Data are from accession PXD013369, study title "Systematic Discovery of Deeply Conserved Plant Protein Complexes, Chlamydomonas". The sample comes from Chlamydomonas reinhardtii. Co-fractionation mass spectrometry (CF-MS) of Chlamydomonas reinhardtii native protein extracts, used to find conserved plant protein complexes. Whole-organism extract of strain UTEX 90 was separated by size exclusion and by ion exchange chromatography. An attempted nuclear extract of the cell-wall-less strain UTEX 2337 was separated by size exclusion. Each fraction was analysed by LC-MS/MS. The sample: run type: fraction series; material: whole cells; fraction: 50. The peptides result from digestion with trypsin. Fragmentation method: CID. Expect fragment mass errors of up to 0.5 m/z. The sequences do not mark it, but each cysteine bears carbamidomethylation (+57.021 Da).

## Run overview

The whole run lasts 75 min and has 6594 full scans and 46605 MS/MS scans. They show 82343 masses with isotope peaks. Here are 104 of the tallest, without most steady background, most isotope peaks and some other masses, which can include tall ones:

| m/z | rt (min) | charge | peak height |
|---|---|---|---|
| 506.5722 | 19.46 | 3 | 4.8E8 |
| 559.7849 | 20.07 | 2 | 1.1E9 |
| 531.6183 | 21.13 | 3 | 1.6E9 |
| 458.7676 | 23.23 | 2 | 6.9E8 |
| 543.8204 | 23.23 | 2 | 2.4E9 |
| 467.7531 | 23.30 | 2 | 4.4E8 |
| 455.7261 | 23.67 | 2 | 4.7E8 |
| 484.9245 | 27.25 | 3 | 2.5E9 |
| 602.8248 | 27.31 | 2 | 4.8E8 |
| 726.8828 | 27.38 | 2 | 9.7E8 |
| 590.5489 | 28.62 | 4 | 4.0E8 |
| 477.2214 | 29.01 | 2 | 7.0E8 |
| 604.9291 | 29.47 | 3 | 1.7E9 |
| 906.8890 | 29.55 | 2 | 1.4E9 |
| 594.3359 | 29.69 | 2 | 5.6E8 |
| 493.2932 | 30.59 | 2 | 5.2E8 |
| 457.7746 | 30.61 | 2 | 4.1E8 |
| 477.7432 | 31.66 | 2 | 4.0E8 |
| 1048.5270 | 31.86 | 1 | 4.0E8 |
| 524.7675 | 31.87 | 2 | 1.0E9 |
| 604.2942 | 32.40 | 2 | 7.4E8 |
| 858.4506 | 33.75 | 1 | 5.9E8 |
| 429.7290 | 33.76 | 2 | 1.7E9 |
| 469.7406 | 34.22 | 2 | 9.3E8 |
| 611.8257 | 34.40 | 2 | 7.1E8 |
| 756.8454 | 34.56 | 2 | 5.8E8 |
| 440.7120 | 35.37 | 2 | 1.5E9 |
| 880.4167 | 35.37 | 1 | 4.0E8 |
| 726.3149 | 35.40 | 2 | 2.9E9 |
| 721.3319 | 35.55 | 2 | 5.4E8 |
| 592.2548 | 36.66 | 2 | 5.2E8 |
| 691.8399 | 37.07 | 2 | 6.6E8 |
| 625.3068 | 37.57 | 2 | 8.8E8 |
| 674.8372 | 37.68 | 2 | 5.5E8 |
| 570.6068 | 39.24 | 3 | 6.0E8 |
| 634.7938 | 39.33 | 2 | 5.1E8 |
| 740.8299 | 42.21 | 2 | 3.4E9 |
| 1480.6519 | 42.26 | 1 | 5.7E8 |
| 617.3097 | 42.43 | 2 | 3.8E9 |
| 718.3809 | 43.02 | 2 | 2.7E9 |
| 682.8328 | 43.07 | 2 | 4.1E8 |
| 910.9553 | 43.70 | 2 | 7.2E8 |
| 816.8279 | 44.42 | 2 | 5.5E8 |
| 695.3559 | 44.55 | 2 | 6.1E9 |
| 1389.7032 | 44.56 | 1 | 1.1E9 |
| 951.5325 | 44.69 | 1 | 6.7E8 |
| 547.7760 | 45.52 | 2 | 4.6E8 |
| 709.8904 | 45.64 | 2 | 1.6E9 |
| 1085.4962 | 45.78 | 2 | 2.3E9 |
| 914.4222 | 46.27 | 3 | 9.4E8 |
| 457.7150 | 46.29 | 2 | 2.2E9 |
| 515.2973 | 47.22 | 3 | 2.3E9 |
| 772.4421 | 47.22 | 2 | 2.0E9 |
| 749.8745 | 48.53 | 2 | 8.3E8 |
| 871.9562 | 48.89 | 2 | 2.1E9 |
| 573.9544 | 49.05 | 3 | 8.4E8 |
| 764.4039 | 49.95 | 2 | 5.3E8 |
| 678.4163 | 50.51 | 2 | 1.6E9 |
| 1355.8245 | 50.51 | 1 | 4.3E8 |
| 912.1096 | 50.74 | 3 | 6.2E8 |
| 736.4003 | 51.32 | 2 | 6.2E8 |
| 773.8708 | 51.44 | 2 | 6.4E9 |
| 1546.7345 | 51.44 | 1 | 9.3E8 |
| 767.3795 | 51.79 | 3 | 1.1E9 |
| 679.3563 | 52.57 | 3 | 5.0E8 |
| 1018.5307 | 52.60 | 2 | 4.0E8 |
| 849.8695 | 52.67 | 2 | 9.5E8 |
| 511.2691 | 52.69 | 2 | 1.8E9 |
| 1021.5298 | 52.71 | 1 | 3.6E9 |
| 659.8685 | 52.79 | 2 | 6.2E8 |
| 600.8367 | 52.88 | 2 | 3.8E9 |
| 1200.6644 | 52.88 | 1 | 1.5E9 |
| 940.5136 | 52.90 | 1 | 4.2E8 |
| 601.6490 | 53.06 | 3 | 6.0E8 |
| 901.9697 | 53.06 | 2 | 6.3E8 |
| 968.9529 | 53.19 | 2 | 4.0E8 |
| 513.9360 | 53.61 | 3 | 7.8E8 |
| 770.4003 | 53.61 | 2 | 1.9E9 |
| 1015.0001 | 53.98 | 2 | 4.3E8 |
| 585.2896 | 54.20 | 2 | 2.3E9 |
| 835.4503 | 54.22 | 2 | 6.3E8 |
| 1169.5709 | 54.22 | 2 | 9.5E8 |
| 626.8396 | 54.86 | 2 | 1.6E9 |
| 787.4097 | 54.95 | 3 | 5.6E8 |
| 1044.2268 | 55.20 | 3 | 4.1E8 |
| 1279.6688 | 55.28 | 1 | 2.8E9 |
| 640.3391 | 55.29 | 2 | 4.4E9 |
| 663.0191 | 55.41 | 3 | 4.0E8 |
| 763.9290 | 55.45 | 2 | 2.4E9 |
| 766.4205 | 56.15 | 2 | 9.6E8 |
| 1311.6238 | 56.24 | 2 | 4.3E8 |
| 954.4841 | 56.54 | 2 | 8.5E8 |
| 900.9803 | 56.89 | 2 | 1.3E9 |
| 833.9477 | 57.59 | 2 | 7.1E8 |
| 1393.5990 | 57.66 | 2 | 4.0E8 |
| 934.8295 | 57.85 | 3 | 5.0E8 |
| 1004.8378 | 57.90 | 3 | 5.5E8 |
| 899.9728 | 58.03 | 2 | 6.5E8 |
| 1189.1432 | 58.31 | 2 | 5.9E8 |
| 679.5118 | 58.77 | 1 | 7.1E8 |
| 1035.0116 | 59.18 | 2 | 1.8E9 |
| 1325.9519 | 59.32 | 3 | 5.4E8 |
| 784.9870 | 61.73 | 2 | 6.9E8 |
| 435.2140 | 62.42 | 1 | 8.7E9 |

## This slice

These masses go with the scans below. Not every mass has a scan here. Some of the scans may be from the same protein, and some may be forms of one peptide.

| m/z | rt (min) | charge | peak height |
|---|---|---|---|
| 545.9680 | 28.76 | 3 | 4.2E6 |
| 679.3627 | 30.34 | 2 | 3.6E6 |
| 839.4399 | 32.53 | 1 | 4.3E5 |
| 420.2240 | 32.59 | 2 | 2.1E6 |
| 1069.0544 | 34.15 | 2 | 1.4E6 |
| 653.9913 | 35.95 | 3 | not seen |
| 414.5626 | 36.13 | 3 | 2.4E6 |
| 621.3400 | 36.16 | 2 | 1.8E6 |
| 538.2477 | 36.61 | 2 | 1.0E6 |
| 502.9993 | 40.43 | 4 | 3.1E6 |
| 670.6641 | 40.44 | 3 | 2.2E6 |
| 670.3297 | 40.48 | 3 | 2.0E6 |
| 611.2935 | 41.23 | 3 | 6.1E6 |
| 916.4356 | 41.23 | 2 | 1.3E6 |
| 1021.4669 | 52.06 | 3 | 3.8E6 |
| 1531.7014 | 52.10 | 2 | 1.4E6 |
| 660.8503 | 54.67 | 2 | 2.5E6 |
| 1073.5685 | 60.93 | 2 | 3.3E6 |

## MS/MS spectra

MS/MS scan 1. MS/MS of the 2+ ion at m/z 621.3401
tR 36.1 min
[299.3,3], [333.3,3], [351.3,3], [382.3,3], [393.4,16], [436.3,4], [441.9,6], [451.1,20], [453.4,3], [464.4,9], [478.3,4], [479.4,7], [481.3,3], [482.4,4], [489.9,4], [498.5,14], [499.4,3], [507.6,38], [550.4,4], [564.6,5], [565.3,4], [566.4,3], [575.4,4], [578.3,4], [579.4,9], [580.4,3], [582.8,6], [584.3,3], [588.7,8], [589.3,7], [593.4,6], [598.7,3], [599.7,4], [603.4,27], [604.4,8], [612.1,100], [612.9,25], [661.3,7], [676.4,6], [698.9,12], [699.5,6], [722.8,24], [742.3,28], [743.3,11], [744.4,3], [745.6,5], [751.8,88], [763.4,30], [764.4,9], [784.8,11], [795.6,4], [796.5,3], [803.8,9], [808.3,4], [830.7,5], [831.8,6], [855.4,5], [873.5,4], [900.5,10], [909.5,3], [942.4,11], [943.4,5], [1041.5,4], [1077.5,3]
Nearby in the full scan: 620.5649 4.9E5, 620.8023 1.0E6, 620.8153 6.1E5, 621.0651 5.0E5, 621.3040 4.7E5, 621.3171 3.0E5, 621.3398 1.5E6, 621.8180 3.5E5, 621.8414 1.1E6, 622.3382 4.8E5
Putative peptide: LDLHSTIESVK [99%]
Source protein: CAP-Gly domain-containing protein (CHLRE_15g636300v5, A0A2K3CWG9)
Identified fragments: 612.1 prec-H2O++; 507.6 y9++; 763.4 y7; 451.1 y8++ or a4; 900.5 y8; 764.4 y7 isotope; 479.4 b4; 676.4 y6; 745.6 y7-H2O; 575.4 y5; 909.5 b8; 333.3 y3; 1077.5 b10-H2O

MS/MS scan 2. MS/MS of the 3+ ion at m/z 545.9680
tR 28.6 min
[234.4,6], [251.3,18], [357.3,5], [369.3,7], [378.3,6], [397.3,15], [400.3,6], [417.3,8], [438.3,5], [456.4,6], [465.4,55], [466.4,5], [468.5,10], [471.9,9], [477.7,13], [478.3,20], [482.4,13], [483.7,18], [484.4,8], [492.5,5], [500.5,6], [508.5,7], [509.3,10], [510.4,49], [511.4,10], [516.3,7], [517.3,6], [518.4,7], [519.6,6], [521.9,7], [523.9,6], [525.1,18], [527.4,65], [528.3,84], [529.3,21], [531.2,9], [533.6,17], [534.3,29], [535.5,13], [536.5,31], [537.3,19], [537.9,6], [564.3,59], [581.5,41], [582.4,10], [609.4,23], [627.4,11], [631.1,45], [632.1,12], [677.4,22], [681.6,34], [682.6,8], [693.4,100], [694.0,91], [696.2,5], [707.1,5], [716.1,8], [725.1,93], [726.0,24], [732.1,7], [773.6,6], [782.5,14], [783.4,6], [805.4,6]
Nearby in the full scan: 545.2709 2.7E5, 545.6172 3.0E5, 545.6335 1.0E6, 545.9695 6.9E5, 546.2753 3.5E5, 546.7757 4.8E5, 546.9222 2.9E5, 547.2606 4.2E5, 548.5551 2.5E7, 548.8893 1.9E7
Putative peptide: ADSTVLLHVTHSNLK as its M+1 isotope [98%]
Source protein: CAP-Gly domain-containing protein (CHLRE_15g636300v5, A0A2K3CWG9)
Identified fragments: 725.1 y13++; 510.4 b10-H2O++; 631.1 y11++; 581.5 y10++; 681.6 y12++; 483.7 y13+++; 525.1 y9++; 782.5 y14++; 468.5 y8++

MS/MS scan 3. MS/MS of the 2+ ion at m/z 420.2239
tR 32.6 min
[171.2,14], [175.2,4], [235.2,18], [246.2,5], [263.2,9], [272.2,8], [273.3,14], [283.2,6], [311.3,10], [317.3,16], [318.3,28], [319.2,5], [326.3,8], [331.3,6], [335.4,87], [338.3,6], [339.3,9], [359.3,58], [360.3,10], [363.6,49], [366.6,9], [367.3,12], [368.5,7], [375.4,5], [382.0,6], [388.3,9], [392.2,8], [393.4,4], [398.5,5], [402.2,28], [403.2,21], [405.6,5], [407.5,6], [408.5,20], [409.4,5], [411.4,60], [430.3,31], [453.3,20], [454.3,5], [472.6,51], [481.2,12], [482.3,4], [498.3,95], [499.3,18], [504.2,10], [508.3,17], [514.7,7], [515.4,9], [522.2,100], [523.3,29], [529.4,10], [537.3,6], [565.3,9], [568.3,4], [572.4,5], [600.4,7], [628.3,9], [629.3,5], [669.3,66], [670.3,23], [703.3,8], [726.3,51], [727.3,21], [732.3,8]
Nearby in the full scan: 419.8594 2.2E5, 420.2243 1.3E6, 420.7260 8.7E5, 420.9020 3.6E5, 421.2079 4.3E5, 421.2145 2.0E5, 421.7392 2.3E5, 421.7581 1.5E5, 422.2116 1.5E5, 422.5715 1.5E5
Putative peptide: LGFYSPR [99%]
Source protein: CAP-Gly domain-containing protein (CHLRE_15g636300v5, A0A2K3CWG9)
Identified fragments: 522.2 y4; 335.4 y5++; 669.3 y5; 411.4 prec-H2O++; 359.3 y3; 726.3 y6; 363.6 y6++; 523.3 y4 isotope; 318.3 b3; 670.3 y5 isotope; 727.3 y6 isotope; 453.3 a4; 171.2 b2; 481.2 b4; 360.3 y3 isotope; 272.2 y2; 568.3 b5; 482.3 b4 isotope; 175.2 y1

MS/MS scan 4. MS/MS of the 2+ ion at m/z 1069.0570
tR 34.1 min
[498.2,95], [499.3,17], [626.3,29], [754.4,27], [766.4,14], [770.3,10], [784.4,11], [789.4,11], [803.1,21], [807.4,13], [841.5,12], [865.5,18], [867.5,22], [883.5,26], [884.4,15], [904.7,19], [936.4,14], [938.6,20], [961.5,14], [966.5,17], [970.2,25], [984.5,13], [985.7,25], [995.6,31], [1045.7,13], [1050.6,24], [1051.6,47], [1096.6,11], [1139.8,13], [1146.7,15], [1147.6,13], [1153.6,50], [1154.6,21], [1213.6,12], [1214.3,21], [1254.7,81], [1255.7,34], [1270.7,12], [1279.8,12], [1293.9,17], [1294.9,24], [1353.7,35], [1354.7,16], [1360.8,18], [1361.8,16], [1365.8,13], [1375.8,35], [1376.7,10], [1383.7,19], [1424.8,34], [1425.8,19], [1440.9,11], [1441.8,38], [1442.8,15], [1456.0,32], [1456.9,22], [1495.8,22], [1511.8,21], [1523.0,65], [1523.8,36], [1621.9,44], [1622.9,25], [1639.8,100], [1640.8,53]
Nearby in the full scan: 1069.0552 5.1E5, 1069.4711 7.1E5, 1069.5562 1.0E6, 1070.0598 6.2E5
Putative peptide: VVGGGGGSAAAVTGTGALQQPPER [99%]
Source protein: ELF3-like protein (CETL, A0A915VGB5)
Identified fragments: 1639.8 b20; 498.2 y4; 1254.7 y12; 1640.8 b20 isotope; 1153.6 y11; 1621.9 b20-H2O; 1353.7 y13; 1424.8 y14; 1255.7 y12 isotope; 995.6 y9; 626.3 y5; 754.4 y6; 883.5 b12; 970.2 y22++; 867.5 y7; 1495.8 y15; 1511.8 b19; 1154.6 y11 isotope; 938.6 y8; 1425.8 y14 isotope; 1383.7 b18; 865.5 b12-H2O; 966.5 b13-H2O; 499.3 y4 isotope; 1354.7 y13 isotope; 884.4 b12 isotope; 766.4 b11-H2O; 984.5 b13; 1270.7 b17; 784.4 b11; 1096.6 y10

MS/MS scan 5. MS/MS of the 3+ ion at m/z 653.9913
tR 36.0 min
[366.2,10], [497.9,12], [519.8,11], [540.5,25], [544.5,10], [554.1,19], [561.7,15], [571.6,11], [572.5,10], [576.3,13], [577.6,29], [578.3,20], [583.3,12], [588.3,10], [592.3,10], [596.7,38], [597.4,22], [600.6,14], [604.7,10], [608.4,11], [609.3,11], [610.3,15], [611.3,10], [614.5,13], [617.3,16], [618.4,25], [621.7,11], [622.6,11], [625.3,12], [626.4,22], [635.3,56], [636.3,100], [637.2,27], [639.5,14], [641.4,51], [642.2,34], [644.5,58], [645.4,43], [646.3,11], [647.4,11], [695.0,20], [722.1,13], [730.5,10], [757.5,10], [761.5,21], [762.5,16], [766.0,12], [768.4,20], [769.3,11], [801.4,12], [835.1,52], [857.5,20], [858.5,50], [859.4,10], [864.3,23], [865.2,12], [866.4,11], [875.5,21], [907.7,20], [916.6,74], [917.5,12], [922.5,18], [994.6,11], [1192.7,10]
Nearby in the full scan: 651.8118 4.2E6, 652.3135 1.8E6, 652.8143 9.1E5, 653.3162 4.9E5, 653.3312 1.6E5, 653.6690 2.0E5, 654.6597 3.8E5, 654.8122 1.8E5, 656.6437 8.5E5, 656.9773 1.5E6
Putative peptide: KYFEAEPGYGGFVRPDK [99%]
Source protein: CAP-Gly domain-containing protein (CHLRE_15g636300v5, A0A2K3CWG9)
Identified fragments: 916.6 y16++; 835.1 y15++; 596.7 y11++; 761.5 y6 or y14++; 875.5 y8; 768.4 b6; 907.7 b16++ or y16-H2O++; 922.5 b8; 639.5 b5; 600.6 b11++; 614.5 y5; 801.4 b14++ or y7-NH3; 769.3 b6 isotope; 519.8 y9++; 1192.7 y11

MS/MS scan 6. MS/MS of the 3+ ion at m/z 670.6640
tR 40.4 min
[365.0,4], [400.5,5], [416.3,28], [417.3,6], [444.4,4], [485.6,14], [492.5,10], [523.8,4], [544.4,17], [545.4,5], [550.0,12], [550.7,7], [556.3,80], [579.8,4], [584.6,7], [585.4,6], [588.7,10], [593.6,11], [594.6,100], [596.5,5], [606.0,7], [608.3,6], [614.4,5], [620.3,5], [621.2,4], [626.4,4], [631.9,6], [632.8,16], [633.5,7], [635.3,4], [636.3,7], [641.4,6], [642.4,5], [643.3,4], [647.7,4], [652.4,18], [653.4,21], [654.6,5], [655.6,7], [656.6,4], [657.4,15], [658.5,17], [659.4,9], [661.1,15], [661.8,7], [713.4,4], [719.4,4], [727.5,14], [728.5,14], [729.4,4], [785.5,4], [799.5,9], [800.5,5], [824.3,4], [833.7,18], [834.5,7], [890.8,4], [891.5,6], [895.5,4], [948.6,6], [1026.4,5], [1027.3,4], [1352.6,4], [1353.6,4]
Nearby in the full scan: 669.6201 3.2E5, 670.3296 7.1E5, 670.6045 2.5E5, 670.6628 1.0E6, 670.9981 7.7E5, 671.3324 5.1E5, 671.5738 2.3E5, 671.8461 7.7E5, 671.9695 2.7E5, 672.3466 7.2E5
Putative peptide: IDDPDHMSDLAAAIKPGSR as its M+1 isotope [99%]
Source protein: CAP-Gly domain-containing protein (CHLRE_15g636300v5, A0A2K3CWG9)
Identified fragments: 594.6 y17+++; 556.3 b5 or y16+++; 416.3 y4; 833.7 y16++; 544.4 y5; 657.4 y6; 728.5 y7; 485.6 y14+++; 727.5 y14++; 550.0 y11++; 593.6 y12++; 492.5 y10++; 588.7 y17-H2O+++ or y17-NH3+++; 799.5 y8; 606.0 b11++; 948.6 y18++; 417.3 y4 isotope; 641.4 b12++; 545.4 y5 isotope; 800.5 y8 isotope; 1026.4 b9; 1352.6 b13; 824.3 b7; 729.4 y7 isotope; 1353.6 b13 isotope; 1027.3 b9 isotope

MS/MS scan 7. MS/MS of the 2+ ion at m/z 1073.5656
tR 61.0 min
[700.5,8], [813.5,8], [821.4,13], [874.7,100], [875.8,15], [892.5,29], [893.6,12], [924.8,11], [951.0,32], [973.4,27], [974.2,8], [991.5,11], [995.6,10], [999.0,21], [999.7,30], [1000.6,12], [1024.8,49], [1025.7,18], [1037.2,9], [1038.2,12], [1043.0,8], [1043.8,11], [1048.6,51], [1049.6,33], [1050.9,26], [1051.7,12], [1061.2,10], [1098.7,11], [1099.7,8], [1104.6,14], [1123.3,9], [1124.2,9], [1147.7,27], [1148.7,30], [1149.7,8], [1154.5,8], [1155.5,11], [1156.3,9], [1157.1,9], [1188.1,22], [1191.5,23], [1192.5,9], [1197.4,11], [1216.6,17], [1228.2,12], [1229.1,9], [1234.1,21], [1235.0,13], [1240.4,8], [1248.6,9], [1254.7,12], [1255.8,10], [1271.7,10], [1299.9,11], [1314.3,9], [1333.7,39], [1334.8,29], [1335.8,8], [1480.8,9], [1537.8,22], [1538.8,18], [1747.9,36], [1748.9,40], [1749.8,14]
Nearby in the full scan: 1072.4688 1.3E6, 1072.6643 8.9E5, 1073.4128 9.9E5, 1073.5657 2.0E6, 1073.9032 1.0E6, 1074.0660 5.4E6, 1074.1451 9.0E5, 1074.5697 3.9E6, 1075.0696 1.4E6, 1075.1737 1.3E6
Putative peptide: VEGLPLGFWVGVAYDEPLGK [90%]
Source protein: CAP-Gly domain-containing protein (CHLRE_15g636300v5, A0A2K3CWG9)
Identified fragments: 874.7 y16++; 1048.6 y10; 1748.9 y16 isotope; 1333.7 y12; 1747.9 y16; 1049.6 y10 isotope; 999.7 b9; 892.5 y8; 1334.8 y12 isotope; 1147.7 y11; 1537.8 y14; 1538.8 y14 isotope; 821.4 y7; 893.6 y8 isotope; 1254.7 b12; 1000.6 b9 isotope; 1155.5 b11; 1098.7 b10; 991.5 y9; 1255.8 b12 isotope; 1480.8 y13; 1099.7 b10 isotope; 813.5 b8

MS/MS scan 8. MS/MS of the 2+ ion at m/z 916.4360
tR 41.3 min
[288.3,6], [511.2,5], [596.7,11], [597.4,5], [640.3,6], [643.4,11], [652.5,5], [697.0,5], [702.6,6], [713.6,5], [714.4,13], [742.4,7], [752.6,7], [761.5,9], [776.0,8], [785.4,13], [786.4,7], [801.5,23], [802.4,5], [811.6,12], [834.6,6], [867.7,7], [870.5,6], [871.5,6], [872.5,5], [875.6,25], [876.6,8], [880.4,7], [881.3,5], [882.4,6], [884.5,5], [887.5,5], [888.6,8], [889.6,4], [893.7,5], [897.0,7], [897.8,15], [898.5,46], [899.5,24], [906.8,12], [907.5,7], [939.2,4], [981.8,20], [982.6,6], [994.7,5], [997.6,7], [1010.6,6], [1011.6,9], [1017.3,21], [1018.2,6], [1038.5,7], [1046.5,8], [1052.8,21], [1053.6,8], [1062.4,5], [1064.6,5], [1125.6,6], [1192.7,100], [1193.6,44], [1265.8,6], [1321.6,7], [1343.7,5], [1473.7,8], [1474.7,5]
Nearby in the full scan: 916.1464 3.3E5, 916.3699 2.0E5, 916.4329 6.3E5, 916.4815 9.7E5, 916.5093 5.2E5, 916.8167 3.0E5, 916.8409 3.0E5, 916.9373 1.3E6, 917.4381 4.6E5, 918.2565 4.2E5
Against scan 5, this peptide measures about 128.09 Da lighter. Recurring here: scan 5's y8 and y11. Shifted by that mass: that scan's b5 to 511.2 (b4 here), b6 to 640.3 (b5 here).
Putative peptide: YFEAEPGYGGFVRPDK [99%]
Source protein: CAP-Gly domain-containing protein (CHLRE_15g636300v5, A0A2K3CWG9)
Identified fragments: 1192.7 y11; 1193.6 y11 isotope; 875.6 y8; 801.5 y7-NH3; 761.5 y6; 876.6 y8 isotope; 1473.7 b13; 1038.5 y9; 1321.6 y12; 640.3 b5; 697.0 y13++; 1474.7 b13 isotope; 802.4 y7-NH3 isotope; 511.2 b4

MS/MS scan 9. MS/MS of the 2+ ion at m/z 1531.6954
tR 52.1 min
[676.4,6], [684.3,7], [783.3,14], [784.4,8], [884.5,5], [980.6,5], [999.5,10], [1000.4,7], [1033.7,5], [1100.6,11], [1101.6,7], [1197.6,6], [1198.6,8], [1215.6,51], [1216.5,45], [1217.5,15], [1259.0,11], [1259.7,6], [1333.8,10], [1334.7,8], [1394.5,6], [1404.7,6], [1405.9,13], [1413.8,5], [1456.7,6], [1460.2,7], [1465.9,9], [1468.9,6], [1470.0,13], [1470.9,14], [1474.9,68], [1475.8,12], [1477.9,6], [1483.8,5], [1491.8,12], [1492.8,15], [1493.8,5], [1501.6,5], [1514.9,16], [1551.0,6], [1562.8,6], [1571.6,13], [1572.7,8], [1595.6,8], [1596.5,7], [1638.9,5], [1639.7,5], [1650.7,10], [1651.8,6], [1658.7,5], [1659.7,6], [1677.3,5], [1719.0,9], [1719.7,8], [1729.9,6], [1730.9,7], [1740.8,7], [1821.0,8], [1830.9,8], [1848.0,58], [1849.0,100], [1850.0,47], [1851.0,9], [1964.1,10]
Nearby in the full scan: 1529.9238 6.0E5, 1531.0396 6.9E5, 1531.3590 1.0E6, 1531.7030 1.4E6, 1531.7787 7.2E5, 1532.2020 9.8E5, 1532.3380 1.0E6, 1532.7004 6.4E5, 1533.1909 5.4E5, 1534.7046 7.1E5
Putative peptide: DGCTLHVTDTDPTSASAGGWLEDTSLVEK [99%]
Source protein: CAP-Gly domain-containing protein (CHLRE_15g636300v5, A0A2K3CWG9)
Identified fragments: 1848.0 y18; 1215.6 b11; 1216.5 b11 isotope; 783.3 b7; 1571.6 b15; 1491.8 y14; 1259.0 y24++; 1100.6 b10; 1333.8 y12; 999.5 b9; 1334.7 y12 isotope; 784.4 b7 isotope; 1830.9 y18-NH3; 1572.7 b15 isotope; 684.3 b6; 1730.9 b17 isotope; 1101.6 b10 isotope; 1000.4 b9 isotope; 1259.7 y11-NH3; 1729.9 b17; 676.4 y6; 1659.7 b16 isotope; 1562.8 y15; 1197.6 b11-H2O; 1404.7 y13; 1658.7 b16; 884.5 b8; 1413.8 b13; 1033.7 y9

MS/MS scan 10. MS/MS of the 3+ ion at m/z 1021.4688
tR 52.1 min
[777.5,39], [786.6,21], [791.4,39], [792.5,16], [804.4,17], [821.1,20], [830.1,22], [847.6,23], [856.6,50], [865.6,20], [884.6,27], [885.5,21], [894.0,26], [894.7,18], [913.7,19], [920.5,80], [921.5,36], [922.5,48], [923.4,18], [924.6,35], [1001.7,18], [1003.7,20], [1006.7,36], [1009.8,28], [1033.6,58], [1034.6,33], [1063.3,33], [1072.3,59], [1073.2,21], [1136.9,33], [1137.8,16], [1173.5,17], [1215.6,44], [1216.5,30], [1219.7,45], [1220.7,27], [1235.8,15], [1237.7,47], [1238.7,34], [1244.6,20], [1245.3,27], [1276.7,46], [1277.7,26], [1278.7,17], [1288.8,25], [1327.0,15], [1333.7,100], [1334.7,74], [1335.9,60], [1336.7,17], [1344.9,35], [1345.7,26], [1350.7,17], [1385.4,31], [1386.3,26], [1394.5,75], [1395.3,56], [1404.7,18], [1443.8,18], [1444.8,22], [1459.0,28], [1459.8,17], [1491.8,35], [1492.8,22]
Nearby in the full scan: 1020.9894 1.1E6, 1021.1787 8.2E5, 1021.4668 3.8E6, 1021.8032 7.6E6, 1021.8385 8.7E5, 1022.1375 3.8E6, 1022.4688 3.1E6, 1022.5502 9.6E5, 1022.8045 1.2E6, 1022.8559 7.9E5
The same neutral mass as scan 9, at another charge and at about the same time. Recurring here: that scan's b11, y9, y12, y13 and y14.
Putative peptide: DGCTLHVTDTDPTSASAGGWLEDTSLVEK [99%]
Source protein: CAP-Gly domain-containing protein (CHLRE_15g636300v5, A0A2K3CWG9)
Identified fragments: 1333.7 y12; 920.5 y8; 1394.5 b27++; 1334.7 y12 isotope; 1072.3 b21++; 1033.6 y9; 922.5 b19++; 1276.7 y11; 1219.7 y10; 1215.6 b11; 791.4 y7; 921.5 y8 isotope; 1344.9 b26++; 1491.8 y14; 924.6 y18++; 1136.9 b22++; 1034.6 y9 isotope; 1216.5 b11 isotope; 1459.0 b28++; 1220.7 y10 isotope; 894.0 b18++; 1277.7 y11 isotope; 830.1 b16++; 1492.8 y14 isotope; 786.6 b15++; 865.6 b17++; 821.1 b16-H2O++; 1244.6 b24++; 1404.7 y13; 792.5 y7 isotope; 1235.8 b24-H2O++

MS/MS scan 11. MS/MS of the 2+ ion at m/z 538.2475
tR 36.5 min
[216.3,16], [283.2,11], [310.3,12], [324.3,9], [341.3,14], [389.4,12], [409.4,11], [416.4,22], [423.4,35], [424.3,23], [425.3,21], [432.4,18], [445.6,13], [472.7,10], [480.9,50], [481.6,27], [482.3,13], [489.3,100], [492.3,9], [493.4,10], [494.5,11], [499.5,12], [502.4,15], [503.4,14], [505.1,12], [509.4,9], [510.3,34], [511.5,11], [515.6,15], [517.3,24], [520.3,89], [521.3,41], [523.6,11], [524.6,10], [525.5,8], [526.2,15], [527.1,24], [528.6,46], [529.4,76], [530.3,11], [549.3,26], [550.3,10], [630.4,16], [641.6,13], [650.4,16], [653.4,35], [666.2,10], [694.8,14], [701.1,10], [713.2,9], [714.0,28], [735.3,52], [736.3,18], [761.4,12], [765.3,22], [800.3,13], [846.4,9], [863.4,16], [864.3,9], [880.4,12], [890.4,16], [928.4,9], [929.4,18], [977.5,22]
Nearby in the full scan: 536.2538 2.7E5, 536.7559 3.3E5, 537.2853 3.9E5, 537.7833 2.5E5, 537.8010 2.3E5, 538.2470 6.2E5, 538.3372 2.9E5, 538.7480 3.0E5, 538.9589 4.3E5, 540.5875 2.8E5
Putative peptide: DPQWCLEK [99%]
Source protein: CAP-Gly domain-containing protein (CHLRE_15g636300v5, A0A2K3CWG9)
Identified fragments: 529.4 prec-H2O++; 735.3 y5; 480.9 y7++; 423.4 y6-H2O++; 549.3 y4; 527.1 b4; 736.3 y5 isotope; 432.4 y6++; 929.4 b7; 863.4 y6; 800.3 b6; 550.3 y4 isotope; 846.4 y6-NH3; 864.3 y6 isotope

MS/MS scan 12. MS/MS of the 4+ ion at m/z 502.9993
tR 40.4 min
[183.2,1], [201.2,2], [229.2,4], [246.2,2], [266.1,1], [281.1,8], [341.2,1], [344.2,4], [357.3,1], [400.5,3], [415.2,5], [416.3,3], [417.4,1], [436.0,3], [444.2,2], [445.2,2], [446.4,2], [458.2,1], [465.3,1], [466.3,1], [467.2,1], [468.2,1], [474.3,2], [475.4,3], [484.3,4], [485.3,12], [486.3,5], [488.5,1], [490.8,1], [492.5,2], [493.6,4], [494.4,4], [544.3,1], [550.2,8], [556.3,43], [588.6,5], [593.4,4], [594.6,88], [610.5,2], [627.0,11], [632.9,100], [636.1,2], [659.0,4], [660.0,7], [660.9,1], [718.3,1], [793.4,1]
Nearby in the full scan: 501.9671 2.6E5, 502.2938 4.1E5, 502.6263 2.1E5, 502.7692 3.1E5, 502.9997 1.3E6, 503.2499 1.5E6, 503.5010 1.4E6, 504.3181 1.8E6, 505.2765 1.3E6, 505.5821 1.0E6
Putative peptide: IDDPDHMSDLAAAIKPGSR [99%]
Source protein: CAP-Gly domain-containing protein (CHLRE_15g636300v5, A0A2K3CWG9)
Identified fragments: 632.9 y18+++; 594.6 y17+++; 556.3 b5; 485.3 y14+++; 627.0 y18-H2O+++ or y18-NH3+++; 229.2 b2; 659.0 y13++; 344.2 b3; 593.4 y12++; 436.0 y9++; 400.5 y8++

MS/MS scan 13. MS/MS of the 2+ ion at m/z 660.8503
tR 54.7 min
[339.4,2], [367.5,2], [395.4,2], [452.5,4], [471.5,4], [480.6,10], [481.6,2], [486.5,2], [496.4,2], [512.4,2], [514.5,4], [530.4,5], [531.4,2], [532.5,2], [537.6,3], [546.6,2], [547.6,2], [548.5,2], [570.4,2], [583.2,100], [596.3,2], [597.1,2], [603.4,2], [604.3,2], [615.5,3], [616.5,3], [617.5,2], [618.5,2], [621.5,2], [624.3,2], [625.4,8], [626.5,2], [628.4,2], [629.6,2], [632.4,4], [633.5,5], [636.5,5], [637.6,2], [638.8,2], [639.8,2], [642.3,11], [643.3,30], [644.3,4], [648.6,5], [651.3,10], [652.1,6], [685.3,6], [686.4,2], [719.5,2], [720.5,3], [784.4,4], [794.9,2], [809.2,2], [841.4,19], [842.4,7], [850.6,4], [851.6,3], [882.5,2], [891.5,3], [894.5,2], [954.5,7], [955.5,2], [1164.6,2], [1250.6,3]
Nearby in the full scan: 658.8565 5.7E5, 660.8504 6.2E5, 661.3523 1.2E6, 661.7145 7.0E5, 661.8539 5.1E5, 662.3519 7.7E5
Putative peptide: unidentified

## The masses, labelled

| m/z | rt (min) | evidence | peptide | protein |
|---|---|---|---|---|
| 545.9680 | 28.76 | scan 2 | ADSTVLLHVTHSNLK as its M+1 isotope | CAP-Gly domain-containing protein (A0A2K3CWG9) |
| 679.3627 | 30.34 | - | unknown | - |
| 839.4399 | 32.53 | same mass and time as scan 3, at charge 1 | LGFYSPR | CAP-Gly domain-containing protein (A0A2K3CWG9) |
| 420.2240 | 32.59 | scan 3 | LGFYSPR | CAP-Gly domain-containing protein (A0A2K3CWG9) |
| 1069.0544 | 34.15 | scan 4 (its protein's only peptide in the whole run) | VVGGGGGSAAAVTGTGALQQPPER | CETL (rests on one peptide) |
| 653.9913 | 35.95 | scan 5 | KYFEAEPGYGGFVRPDK | CAP-Gly domain-containing protein (A0A2K3CWG9) |
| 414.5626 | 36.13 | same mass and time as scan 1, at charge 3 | LDLHSTIESVK | CAP-Gly domain-containing protein (A0A2K3CWG9) |
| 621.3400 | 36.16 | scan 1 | LDLHSTIESVK | CAP-Gly domain-containing protein (A0A2K3CWG9) |
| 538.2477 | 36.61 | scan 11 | DPQWCLEK | CAP-Gly domain-containing protein (A0A2K3CWG9) |
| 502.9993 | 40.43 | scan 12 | IDDPDHMSDLAAAIKPGSR | CAP-Gly domain-containing protein (A0A2K3CWG9) |
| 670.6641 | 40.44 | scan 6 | IDDPDHMSDLAAAIKPGSR as its M+1 isotope | CAP-Gly domain-containing protein (A0A2K3CWG9) |
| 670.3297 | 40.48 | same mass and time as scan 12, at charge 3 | IDDPDHMSDLAAAIKPGSR | CAP-Gly domain-containing protein (A0A2K3CWG9) |
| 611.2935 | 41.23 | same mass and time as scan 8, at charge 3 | YFEAEPGYGGFVRPDK | CAP-Gly domain-containing protein (A0A2K3CWG9) |
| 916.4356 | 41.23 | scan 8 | YFEAEPGYGGFVRPDK | CAP-Gly domain-containing protein (A0A2K3CWG9) |
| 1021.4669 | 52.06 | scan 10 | DGCTLHVTDTDPTSASAGGWLEDTSLVEK | CAP-Gly domain-containing protein (A0A2K3CWG9) |
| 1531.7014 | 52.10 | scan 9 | DGCTLHVTDTDPTSASAGGWLEDTSLVEK | CAP-Gly domain-containing protein (A0A2K3CWG9) |
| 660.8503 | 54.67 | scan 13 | unknown | - |
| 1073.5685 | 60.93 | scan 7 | VEGLPLGFWVGVAYDEPLGK | CAP-Gly domain-containing protein (A0A2K3CWG9) |

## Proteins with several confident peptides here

- Scans 1, 2, 3, 5, 6, 7, 8, 9, 10, 11 and 12: 9 peptides of CAP-Gly domain-containing protein (CHLRE_15g636300v5, A0A2K3CWG9). These scans cover residues 29-43, 51-61, 97-132, 158-165, 181-199, 217-236 and 245-261 of its 289 residues.